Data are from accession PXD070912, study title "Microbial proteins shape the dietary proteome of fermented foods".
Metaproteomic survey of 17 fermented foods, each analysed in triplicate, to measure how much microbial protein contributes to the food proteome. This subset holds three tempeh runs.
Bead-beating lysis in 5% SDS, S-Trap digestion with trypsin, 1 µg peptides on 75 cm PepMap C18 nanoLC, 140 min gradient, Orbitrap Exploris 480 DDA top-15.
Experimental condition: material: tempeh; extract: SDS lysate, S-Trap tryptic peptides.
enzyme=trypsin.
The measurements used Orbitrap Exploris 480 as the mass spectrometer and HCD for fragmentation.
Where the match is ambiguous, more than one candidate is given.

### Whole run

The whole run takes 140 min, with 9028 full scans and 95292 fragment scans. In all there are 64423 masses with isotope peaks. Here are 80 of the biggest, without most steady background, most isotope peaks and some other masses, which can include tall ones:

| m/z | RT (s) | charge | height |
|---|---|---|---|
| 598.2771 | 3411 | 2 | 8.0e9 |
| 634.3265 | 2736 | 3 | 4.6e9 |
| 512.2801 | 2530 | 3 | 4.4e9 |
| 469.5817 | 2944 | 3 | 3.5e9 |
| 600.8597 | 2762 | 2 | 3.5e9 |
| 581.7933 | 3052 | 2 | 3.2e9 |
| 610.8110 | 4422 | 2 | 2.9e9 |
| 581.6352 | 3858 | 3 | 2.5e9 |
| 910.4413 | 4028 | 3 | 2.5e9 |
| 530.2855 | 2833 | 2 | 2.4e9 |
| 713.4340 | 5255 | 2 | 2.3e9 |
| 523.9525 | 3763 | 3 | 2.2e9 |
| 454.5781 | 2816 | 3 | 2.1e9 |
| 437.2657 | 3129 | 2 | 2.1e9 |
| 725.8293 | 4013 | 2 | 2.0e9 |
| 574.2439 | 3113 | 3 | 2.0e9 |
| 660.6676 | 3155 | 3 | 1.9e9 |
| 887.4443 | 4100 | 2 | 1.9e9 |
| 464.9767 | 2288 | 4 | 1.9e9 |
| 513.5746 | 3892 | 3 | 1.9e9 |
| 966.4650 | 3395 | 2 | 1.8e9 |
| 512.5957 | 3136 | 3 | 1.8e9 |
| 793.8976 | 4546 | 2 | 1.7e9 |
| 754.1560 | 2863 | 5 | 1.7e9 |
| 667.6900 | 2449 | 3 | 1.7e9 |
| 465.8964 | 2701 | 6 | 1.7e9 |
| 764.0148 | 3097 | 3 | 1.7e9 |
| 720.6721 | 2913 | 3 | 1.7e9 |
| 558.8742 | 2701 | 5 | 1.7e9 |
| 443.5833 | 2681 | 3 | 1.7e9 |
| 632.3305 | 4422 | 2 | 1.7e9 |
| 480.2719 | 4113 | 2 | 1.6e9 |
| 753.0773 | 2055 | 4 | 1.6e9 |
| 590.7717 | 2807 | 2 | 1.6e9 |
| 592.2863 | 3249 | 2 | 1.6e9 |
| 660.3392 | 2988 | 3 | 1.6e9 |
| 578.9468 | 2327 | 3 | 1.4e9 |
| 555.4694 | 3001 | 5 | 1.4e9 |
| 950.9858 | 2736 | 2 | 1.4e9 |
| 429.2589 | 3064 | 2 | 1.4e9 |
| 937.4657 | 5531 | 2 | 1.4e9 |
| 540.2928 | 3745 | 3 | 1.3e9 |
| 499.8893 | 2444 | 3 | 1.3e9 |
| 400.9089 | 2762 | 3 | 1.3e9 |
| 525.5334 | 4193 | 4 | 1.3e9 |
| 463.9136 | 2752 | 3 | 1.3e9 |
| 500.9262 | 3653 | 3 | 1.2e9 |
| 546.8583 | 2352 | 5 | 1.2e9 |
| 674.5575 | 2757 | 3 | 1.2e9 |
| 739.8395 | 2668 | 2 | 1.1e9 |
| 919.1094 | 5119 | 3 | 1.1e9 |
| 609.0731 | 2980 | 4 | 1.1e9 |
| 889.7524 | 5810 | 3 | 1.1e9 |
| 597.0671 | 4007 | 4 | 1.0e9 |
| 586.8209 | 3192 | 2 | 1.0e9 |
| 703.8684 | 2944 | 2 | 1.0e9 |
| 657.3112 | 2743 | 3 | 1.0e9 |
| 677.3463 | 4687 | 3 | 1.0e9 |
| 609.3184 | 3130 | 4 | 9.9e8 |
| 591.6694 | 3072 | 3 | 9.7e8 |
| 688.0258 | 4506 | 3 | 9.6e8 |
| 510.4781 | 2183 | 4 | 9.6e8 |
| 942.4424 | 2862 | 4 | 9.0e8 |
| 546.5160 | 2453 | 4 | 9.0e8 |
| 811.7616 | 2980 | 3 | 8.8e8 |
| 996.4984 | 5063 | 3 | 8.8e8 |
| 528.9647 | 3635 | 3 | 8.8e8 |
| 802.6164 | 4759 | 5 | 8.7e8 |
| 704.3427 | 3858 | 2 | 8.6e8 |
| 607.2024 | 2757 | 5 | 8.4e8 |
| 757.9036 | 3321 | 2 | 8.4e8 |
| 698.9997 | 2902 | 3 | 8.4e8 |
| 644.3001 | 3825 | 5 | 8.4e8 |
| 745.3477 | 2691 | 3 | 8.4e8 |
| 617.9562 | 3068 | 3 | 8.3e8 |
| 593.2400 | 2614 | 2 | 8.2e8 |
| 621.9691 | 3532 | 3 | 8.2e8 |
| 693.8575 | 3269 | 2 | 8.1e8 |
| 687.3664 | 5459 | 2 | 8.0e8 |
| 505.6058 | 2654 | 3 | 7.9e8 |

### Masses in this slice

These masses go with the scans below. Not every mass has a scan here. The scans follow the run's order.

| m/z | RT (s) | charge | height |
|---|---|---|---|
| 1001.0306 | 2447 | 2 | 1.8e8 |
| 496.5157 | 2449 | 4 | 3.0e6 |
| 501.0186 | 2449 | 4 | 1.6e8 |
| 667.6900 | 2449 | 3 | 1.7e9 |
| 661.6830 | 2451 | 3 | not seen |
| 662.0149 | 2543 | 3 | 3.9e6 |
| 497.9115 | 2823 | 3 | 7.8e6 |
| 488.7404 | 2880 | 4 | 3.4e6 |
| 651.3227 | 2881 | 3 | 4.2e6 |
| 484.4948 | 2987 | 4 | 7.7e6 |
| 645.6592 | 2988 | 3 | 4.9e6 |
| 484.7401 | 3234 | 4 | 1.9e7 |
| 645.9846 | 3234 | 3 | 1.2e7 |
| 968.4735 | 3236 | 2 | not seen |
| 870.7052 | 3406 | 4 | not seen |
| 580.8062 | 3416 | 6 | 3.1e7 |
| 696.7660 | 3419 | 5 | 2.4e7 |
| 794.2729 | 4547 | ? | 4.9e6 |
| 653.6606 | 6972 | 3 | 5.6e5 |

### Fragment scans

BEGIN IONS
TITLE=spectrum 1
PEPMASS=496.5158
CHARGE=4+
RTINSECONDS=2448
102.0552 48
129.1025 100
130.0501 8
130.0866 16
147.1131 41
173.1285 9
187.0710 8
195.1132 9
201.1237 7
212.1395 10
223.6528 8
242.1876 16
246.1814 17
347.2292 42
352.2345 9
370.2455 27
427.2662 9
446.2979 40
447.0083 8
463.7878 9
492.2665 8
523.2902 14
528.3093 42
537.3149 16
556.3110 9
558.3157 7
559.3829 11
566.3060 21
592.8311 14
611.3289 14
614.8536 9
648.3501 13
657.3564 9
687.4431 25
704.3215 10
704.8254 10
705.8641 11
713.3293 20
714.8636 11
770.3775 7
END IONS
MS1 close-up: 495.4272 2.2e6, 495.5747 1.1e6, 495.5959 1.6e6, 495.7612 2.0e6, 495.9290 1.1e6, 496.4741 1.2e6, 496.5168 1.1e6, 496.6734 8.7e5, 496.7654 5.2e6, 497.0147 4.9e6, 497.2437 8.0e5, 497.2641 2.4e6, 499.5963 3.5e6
Interpretation: KLQGENEEEE[Dehydrated]KGAIVTVK
Chance of being right: 55%
Competing matches: KLQGENEE[Dehydrated]EEKGAIVTVK 20%; KLQGENEEE[Dehydrated]EKGAIVTVK 10%
Fragment matches under the best match:
y1: 147.1131
y2: 246.1814
y3: 347.2292
y4: 446.2979
y4++: 223.6528
y5: 559.3829
y7: 687.4431
y9++: 463.7878
y10++: 528.3093
y11++: 592.8311
y12++: 657.3564
b2: 242.1876
b3: 370.2455
b4: 427.2662
b5: 556.3110
y1-H2O: 129.1025
y1-NH3: 130.0866
y12-H2O++: 648.3501
y13-NH3++: 705.8641
y14-NH3++: 770.3775
b3-H2O: 352.2345
b13-NH3++: 704.3215
VT-CO internal: 173.1285
GE internal: 187.0710
VT internal: 201.1237
imm(E): 102.0552
b13-NH3++ isotope: 704.8254

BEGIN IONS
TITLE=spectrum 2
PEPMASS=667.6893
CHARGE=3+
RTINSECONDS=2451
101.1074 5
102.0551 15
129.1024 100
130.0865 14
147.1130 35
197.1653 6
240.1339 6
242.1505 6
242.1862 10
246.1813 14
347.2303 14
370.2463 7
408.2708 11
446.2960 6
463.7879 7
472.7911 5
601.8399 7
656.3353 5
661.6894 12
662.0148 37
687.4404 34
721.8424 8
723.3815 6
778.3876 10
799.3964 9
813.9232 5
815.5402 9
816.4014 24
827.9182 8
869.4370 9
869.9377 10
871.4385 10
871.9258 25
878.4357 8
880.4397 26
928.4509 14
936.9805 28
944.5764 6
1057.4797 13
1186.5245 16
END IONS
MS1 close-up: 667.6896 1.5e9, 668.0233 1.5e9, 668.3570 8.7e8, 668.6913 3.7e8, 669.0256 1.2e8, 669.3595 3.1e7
Interpretation: KLQGENEEEEKGAIVTVK
Chance of being right: 99%
Fragment matches:
y1: 147.1130
y2: 246.1813
y3: 347.2303
y4: 446.2960
y7: 687.4404
y8: 815.5402
y8++: 408.2708
y9: 944.5764
y9++: 472.7911
y11++: 601.8399
y13++: 723.3815
y15++: 816.4014
y16++: 880.4397
y17++: 936.9805
b2: 242.1862
b3: 370.2463
b7: 799.3964
b9: 1057.4797
b10: 1186.5245
b13++: 721.8424
b14++: 778.3876
b15++: 827.9182
b16++: 878.4357
y1-H2O: 129.1024
y1-NH3: 130.0865
y9-H2O++: 463.7879
y16-H2O++: 871.4385
y16-NH3++: 871.9258
b16-H2O++: 869.4370
b16-NH3++: 869.9377
a1: 101.1074
parent-H2O+++: 661.6894
parent-NH3+++: 662.0148
LQ internal: 242.1505
imm(E): 102.0551

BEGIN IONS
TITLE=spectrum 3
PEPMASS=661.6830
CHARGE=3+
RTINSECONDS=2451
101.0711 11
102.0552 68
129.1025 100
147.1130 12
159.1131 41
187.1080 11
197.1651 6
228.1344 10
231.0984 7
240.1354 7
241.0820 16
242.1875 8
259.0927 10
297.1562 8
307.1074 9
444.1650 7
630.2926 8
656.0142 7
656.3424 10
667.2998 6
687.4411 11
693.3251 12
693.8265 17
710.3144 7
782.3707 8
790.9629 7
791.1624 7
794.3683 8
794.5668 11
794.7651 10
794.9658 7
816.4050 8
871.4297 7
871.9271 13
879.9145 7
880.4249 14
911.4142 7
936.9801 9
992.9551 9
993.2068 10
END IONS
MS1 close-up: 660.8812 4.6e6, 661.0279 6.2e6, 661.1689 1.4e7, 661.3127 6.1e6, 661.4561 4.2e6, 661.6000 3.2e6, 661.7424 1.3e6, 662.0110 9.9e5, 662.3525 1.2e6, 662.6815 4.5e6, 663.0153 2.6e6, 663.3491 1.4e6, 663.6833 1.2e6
Interpretation: unknown

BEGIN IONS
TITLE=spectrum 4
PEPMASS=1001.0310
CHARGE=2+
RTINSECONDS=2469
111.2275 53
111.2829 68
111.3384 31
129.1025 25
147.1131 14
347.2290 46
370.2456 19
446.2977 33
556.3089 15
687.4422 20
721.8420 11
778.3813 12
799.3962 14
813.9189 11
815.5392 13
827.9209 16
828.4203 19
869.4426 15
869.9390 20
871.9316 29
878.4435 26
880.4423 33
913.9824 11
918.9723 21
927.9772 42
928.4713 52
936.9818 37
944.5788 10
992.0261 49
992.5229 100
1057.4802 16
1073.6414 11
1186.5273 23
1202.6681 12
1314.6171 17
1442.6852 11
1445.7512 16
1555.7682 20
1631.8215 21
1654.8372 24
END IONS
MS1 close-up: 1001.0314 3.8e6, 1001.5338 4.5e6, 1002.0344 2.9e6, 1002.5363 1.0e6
The same neutral mass as scan 2, at another charge and at about the same time. Shared peaks include scan 2's y1, y3, y4, y7, y8, y9, y16++ and y17++.
Interpretation: KLQGENEEEEKGAIVTVK
Chance of being right: 99%
Fragment matches:
y1: 147.1131
y3: 347.2290
y4: 446.2977
y7: 687.4422
y8: 815.5392
y9: 944.5788
y11: 1202.6681
y13: 1445.7512
y15: 1631.8215
y16++: 880.4423
y17++: 936.9818
b3: 370.2456
b5: 556.3089
b7: 799.3962
b9: 1057.4802
b10: 1186.5273
b11: 1314.6171
b13: 1442.6852
b13++: 721.8420
b14: 1555.7682
b14++: 778.3813
b15: 1654.8372
b15++: 827.9209
b16++: 878.4435
b17++: 927.9772
y1-H2O: 129.1025
y16-NH3++: 871.9316
y17-NH3++: 928.4713
b16-H2O++: 869.4426
b16-NH3++: 869.9390
b17-H2O++: 918.9723
parent-H2O++: 992.0261
parent-NH3++: 992.5229
b15++ isotope: 828.4203

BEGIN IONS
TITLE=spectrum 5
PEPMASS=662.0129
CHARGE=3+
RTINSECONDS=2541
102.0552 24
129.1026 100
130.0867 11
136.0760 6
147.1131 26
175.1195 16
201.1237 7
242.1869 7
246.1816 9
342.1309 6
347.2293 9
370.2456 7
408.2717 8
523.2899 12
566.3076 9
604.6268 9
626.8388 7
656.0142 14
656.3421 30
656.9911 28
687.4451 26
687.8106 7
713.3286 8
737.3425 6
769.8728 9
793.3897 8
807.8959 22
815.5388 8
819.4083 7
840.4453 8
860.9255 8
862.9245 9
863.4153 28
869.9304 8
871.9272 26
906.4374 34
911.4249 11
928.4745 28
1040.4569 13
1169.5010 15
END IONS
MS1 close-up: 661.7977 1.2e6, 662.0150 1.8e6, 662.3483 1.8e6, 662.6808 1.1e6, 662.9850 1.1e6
Against scan 2, the neutral mass is about 17.03 Da lighter. Shared peaks include that scan's b2, b3, y1, y2, y3, y7, y8 and y8++. Shifted by that mass, divided by the ion's charge: scan 2's b9 to 1040.4569, b10 to 1169.5010, b13++ to 713.3286, b14++ to 769.8728, b15++ to 819.4083.
Interpretation: KLQGEN[Ammonia-loss]EEEEKGAIVTVK
Chance of being right: 70%
Competing matches: none of these 30%
Fragment matches:
y1: 147.1131
y2: 246.1816
y3: 347.2293
y7: 687.4451
y8: 815.5388
y8++: 408.2717
y15++: 807.8959
y16++: 871.9272
y17++: 928.4745
b2: 242.1869
b3: 370.2456
b9: 1040.4569
b10: 1169.5010
b13++: 713.3286
b14++: 769.8728
b15++: 819.4083
b16++: 869.9304
y1-H2O: 129.1026
y1-NH3: 130.0867
y16-H2O++: 862.9245
y16-NH3++: 863.4153
b16-H2O++: 860.9255
parent-H2O+++: 656.0142
parent-NH3+++: 656.3421
VT internal: 201.1237
imm(E): 102.0552

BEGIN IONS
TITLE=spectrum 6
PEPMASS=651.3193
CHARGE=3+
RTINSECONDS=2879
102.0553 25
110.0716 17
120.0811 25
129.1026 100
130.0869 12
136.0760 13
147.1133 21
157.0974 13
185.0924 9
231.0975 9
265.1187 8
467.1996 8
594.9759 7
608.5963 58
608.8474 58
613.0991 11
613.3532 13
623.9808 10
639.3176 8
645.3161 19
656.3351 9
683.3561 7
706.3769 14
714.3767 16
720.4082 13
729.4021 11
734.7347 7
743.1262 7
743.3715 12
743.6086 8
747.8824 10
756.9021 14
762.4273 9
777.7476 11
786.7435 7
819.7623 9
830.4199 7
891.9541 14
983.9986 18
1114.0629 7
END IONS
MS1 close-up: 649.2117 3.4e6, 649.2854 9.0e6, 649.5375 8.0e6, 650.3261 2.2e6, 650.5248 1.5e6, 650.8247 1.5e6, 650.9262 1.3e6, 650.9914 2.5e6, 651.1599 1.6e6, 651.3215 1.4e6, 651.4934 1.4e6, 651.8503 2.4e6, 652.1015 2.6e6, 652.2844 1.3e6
Interpretation: EYM[Oxidation]TGPVHGIHPLAN[Deamidated]GGGK
Chance of being right: 70%
Competing matches: none of these 30%
Fragment matches:
y1: 147.1133
y8: 714.3767
y15++: 706.3769
y16++: 756.9021
y17++: 830.4199
y1-H2O: 129.1026
y1-NH3: 130.0869
a1: 102.0553
a2: 265.1187
parent-H2O+++: 645.3161
imm(H): 110.0716
imm(Y): 136.0760

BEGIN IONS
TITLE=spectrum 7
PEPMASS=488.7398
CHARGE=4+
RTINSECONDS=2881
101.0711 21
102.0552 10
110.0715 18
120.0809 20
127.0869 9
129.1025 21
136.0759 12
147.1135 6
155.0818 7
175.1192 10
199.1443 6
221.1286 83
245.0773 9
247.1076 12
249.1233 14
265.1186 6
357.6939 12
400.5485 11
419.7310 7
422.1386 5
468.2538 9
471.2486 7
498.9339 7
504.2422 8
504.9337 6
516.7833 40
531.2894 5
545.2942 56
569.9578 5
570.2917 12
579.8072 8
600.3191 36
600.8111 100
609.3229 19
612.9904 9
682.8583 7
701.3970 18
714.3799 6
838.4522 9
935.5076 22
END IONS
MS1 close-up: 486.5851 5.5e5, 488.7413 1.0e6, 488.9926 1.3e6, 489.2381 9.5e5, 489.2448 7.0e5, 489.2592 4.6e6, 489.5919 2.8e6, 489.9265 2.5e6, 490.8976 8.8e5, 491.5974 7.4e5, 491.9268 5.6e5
Interpretation: EYM[Oxidation]TGPVHGIHPLAN[Deamidated]GGGK
Chance of being right: 75%
Competing matches: none of these 25%
Fragment matches:
y1: 147.1135
y6: 504.2422
y8: 714.3799
y8++: 357.6939
y12++: 579.8072
y15+++: 471.2486
y16+++: 504.9337
y1-H2O: 129.1025
b3-H2O: 422.1386
a1: 102.0552
a2: 265.1186
imm(H): 110.0715
imm(Y): 136.0759

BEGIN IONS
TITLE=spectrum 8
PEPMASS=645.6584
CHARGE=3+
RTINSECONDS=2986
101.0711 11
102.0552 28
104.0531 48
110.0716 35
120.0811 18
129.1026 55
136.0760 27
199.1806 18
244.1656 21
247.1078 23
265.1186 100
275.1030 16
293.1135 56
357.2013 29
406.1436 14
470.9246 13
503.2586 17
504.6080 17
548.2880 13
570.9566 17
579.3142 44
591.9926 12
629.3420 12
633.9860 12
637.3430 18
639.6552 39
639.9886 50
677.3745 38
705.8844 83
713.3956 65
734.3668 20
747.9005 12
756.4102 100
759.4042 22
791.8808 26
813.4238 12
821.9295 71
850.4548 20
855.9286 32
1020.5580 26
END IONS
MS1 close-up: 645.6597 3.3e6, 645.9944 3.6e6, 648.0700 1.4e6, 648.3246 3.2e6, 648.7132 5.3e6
Interpretation: EYMTGPVHGIHPLANGGGK
Chance of being right: 99%
Fragment matches:
y6: 503.2586
y8: 713.3956
y8++: 357.2013
y9: 850.4548
y11: 1020.5580
y12++: 579.3142
y14++: 677.3745
y15++: 705.8844
y16++: 756.4102
y16+++: 504.6080
y17++: 821.9295
y17+++: 548.2880
b2: 293.1135
y1-H2O: 129.1026
y16-NH3++: 747.9005
y17-NH3++: 813.4238
b2-H2O: 275.1030
b3-H2O: 406.1436
a1: 102.0552
a2: 265.1186
parent-H2O+++: 639.6552
parent-NH3+++: 639.9886
imm(M): 104.0531
imm(H): 110.0716
imm(Y): 136.0760

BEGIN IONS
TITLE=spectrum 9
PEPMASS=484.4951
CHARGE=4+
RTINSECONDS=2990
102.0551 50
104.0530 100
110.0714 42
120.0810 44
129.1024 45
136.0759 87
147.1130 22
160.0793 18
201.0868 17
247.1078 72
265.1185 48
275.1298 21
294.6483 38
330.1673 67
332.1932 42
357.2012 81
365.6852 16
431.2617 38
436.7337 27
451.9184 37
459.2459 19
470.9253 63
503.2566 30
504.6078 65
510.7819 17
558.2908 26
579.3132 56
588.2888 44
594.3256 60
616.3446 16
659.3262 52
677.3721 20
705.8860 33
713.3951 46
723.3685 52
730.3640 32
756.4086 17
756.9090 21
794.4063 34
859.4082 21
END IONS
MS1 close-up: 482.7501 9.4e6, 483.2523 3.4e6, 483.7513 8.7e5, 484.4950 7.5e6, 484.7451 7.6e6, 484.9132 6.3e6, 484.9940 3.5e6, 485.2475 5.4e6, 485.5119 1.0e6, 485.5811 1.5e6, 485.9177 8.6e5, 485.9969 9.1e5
The same neutral mass as scan 8, at another charge and at about the same time. Shared peaks include scan 8's y6, y8, y8++, y12++, y14++, y15++, y16++ and y16+++.
Interpretation: EYMTGPVHGIHPLANGGGK
Chance of being right: 99%
Fragment matches:
y1: 147.1130
y6: 503.2566
y7: 616.3446
y8: 713.3951
y8++: 357.2012
y11++: 510.7819
y12++: 579.3132
y14++: 677.3721
y14+++: 451.9184
y15++: 705.8860
y15+++: 470.9253
y16++: 756.4086
y16+++: 504.6078
y1-H2O: 129.1024
a1: 102.0551
a2: 265.1185
imm(M): 104.0530
imm(H): 110.0714
imm(Y): 136.0759
y16++ isotope: 756.9090
Apparently also in the isolation window: HHLAEAAEYVGQK (3+, m/z 484.91): y3 332.1932, y4 431.2617, b4 459.2459, b5 588.2888, y5 594.3256, b6 659.3262, y6 723.3685, b7 730.3640, y7 794.4063, b8 859.4082

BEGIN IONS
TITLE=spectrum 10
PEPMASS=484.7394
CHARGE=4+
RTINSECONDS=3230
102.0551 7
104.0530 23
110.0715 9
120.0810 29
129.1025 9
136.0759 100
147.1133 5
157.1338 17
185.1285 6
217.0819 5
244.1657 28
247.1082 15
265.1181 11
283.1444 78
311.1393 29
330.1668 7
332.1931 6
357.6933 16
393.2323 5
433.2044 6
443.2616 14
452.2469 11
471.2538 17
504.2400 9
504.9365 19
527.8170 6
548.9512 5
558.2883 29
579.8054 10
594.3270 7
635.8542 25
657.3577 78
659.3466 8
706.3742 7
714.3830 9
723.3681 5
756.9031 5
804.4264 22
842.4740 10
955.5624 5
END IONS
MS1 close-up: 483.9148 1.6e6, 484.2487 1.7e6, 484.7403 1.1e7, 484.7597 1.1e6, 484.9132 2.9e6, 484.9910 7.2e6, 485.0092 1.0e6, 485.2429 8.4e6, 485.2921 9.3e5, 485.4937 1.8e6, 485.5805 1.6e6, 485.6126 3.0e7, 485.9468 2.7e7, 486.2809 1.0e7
Relative to scan 8, this peptide measures about 0.98 Da heavier. Shifted by that mass, divided by the ion's charge: scan 8's y6 to 504.2400, y8 to 714.3830, y8++ to 357.6933, y12++ to 579.8054, y15++ to 706.3742.
Interpretation: EYMTGPVHGIHPLAN[Deamidated]GGGK
Chance of being right: 85%
Competing matches: none of these 15%
Fragment matches:
y1: 147.1133
y5: 433.2044
y6: 504.2400
y8: 714.3830
y8++: 357.6933
y12++: 579.8054
y14+++: 452.2469
y15++: 706.3742
y15+++: 471.2538
y16++: 756.9031
y16+++: 504.9365
y1-H2O: 129.1025
a1: 102.0551
a2: 265.1181
imm(M): 104.0530
imm(H): 110.0715
imm(Y): 136.0759

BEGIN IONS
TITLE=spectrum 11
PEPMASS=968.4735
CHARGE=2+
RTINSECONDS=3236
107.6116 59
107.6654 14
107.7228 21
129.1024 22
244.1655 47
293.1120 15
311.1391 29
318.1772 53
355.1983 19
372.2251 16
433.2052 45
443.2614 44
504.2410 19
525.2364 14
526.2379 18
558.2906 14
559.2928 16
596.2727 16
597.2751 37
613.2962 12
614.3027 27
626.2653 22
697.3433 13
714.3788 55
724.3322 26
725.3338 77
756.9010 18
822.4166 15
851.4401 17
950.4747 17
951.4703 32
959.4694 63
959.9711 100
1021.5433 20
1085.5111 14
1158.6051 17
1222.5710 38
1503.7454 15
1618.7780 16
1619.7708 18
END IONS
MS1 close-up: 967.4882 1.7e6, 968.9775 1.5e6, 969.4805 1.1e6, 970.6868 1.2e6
The same neutral mass as scan 10, in a different charge state and at about the same time. Shared peaks include that scan's y5, y6, y8 and y16++.
Interpretation: EYMTGPVHGIHPLAN[Deamidated]GGGK
Chance of being right: 99%
Fragment matches:
y4: 318.1772
y5: 433.2052
y6: 504.2410
y8: 714.3788
y9: 851.4401
y11: 1021.5433
y12: 1158.6051
y16++: 756.9010
y17++: 822.4166
b2: 293.1120
b10: 1085.5111
b11: 1222.5710
b14: 1503.7454
b15: 1618.7780
y1-H2O: 129.1024
parent-H2O++: 959.4694
TGPV internal: 355.1983
parent-H2O++ isotope: 959.9711
b15 isotope: 1619.7708

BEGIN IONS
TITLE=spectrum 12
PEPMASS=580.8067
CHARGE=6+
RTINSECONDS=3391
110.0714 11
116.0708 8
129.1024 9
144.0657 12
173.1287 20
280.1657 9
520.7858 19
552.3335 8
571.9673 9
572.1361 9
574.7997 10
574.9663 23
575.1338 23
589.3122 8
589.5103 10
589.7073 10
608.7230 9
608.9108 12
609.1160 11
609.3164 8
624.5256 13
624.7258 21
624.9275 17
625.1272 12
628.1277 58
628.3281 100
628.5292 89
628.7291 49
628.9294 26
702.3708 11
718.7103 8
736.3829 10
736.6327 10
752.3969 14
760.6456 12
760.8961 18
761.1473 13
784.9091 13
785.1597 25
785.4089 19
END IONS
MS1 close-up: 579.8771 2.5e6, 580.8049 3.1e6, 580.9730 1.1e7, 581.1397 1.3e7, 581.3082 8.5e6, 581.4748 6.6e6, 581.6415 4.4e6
Interpretation: [Acetyl]-TTVPPHSVQVHTTTHRYEAGVVPPARFEAPR
Chance of being right: 60%
Competing matches: none of these 40%
Fragment matches:
y9++: 520.7858
y19+++: 718.7103
y20+++: 752.3969
b1: 144.0657
a1: 116.0708
imm(H): 110.0714

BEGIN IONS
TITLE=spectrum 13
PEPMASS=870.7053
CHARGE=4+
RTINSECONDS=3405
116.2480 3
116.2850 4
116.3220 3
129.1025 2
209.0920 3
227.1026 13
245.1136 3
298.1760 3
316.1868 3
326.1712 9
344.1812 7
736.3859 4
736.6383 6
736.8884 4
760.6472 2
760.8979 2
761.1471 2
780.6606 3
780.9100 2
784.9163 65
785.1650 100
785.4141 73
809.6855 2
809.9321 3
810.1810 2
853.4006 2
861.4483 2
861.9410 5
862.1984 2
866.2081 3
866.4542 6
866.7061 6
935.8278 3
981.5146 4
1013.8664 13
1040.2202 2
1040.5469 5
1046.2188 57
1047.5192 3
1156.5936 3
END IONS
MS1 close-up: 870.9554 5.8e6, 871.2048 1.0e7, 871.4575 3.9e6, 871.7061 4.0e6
Interpretation: [Acetyl]-TTVPPHSVQVHTTTHRYEAGVVPPARFEAPR
Chance of being right: 60%
Competing matches: none of these 40%
Fragment matches:
y25+++: 935.8278
y26+++: 981.5146
y27+++: 1013.8664
y28+++: 1046.2188
y28++++: 784.9163
y29++++: 809.6855
b2: 245.1136
b3: 344.1812
b8: 861.4483
b2-H2O: 227.1026
b3-H2O: 326.1712
a3: 316.1868
parent-H2O++++: 866.2081
parent-NH3++++: 866.4542
TVP internal: 298.1760
y28++++ isotope: 785.1650
y28++++ 2nd isotope: 785.4141
y29++++ isotope: 809.9321
y29++++ 2nd isotope: 810.1810
parent-NH3++++ isotope: 866.7061

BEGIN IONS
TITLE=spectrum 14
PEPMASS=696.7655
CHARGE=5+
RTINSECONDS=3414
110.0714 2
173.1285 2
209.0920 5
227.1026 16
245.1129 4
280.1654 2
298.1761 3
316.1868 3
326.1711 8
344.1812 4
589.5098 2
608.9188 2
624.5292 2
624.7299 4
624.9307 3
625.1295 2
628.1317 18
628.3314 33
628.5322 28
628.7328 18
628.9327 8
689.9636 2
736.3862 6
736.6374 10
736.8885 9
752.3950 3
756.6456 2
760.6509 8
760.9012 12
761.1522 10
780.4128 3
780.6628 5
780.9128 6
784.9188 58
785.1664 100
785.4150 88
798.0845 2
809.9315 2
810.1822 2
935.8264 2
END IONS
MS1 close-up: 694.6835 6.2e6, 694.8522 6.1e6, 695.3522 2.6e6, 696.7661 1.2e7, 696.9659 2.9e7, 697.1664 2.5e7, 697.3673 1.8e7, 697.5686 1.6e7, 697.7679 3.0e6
Interpretation: [Acetyl]-TTVPPHSVQVHTTTHRYEAGVVPPARFEAPR
Chance of being right: 60%
Competing matches: none of these 40%
Fragment matches:
y20+++: 752.3950
y21+++: 798.0845
y25+++: 935.8264
y28^5: 628.1317
b2: 245.1129
b3: 344.1812
b2-H2O: 227.1026
b3-H2O: 326.1711
a3: 316.1868
imm(H): 110.0714
y28^5 isotope: 628.3314
y28^5 2nd isotope: 628.5322
y28^5 3rd isotope: 628.7328

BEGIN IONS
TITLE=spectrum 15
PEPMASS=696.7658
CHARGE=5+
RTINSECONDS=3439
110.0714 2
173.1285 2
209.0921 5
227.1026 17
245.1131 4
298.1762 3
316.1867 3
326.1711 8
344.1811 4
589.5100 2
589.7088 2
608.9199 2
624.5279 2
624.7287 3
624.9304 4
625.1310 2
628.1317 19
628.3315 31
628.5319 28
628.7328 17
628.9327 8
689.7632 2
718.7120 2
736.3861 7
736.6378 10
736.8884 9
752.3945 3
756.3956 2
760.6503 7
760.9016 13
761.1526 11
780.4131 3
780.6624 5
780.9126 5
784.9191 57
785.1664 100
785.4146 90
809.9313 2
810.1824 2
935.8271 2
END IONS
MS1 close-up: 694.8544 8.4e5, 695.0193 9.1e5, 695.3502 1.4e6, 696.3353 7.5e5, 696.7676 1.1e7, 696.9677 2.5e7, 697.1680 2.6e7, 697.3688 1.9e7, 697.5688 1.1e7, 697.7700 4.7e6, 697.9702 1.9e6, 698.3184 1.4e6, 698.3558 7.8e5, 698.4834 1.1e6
Interpretation: [Acetyl]-TTVPPHSVQVHTTTHRYEAGVVPPARFEAPR
Chance of being right: 60%
Competing matches: none of these 40%
Fragment matches:
y19+++: 718.7120
y20+++: 752.3945
y25+++: 935.8271
y28^5: 628.1317
b2: 245.1131
b3: 344.1811
b2-H2O: 227.1026
b3-H2O: 326.1711
a3: 316.1867
imm(H): 110.0714
y28^5 isotope: 628.3315
y28^5 2nd isotope: 628.5319
y28^5 3rd isotope: 628.7328

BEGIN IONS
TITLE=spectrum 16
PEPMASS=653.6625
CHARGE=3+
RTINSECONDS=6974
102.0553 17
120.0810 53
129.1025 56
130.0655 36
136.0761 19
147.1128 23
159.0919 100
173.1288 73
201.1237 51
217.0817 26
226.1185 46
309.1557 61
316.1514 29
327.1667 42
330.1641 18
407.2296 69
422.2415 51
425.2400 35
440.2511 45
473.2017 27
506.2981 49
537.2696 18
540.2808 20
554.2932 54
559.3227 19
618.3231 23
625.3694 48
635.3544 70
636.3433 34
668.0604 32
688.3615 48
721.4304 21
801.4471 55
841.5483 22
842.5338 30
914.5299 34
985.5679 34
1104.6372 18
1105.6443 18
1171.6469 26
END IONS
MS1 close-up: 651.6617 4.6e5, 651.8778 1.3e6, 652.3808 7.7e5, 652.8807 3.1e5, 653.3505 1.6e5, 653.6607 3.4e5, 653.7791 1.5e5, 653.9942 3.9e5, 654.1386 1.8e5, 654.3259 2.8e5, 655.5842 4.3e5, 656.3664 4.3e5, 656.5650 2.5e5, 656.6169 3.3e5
Interpretation: TDSSNPWWALLENAVQK
Chance of being right: 99%
Fragment matches:
y1: 147.1128
y5: 559.3227
y6: 688.3615
y7: 801.4471
y8: 914.5299
y9: 985.5679
y10: 1171.6469
b2: 217.0817
y1-H2O: 129.1025
imm(E): 102.0553
imm(W): 159.0919

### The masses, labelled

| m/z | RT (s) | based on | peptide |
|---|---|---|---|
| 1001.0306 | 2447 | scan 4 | KLQGENEEEEKGAIVTVK |
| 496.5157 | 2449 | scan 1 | KLQGENEEEE[Dehydrated]KGAIVTVK (site uncertain) |
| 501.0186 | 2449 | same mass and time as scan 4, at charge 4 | KLQGENEEEEKGAIVTVK |
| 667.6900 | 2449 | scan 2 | KLQGENEEEEKGAIVTVK |
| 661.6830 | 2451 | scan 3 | no label |
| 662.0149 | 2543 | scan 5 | KLQGEN[Ammonia-loss]EEEEKGAIVTVK (uncertain) |
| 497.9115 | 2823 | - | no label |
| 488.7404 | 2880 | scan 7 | EYM[Oxidation]TGPVHGIHPLAN[Deamidated]GGGK (uncertain) |
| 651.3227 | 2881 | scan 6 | EYM[Oxidation]TGPVHGIHPLAN[Deamidated]GGGK (uncertain) |
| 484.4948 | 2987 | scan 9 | EYMTGPVHGIHPLANGGGK |
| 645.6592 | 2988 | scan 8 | EYMTGPVHGIHPLANGGGK |
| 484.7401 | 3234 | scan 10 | EYMTGPVHGIHPLAN[Deamidated]GGGK |
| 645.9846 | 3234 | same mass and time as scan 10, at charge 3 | EYMTGPVHGIHPLAN[Deamidated]GGGK |
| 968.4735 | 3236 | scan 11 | EYMTGPVHGIHPLAN[Deamidated]GGGK |
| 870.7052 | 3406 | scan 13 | [Acetyl]-TTVPPHSVQVHTTTHRYEAGVVPPARFEAPR (uncertain) |
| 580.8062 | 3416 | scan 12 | [Acetyl]-TTVPPHSVQVHTTTHRYEAGVVPPARFEAPR (uncertain) |
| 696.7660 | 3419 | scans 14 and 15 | [Acetyl]-TTVPPHSVQVHTTTHRYEAGVVPPARFEAPR (uncertain) |
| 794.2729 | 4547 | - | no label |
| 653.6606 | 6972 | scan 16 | TDSSNPWWALLENAVQK |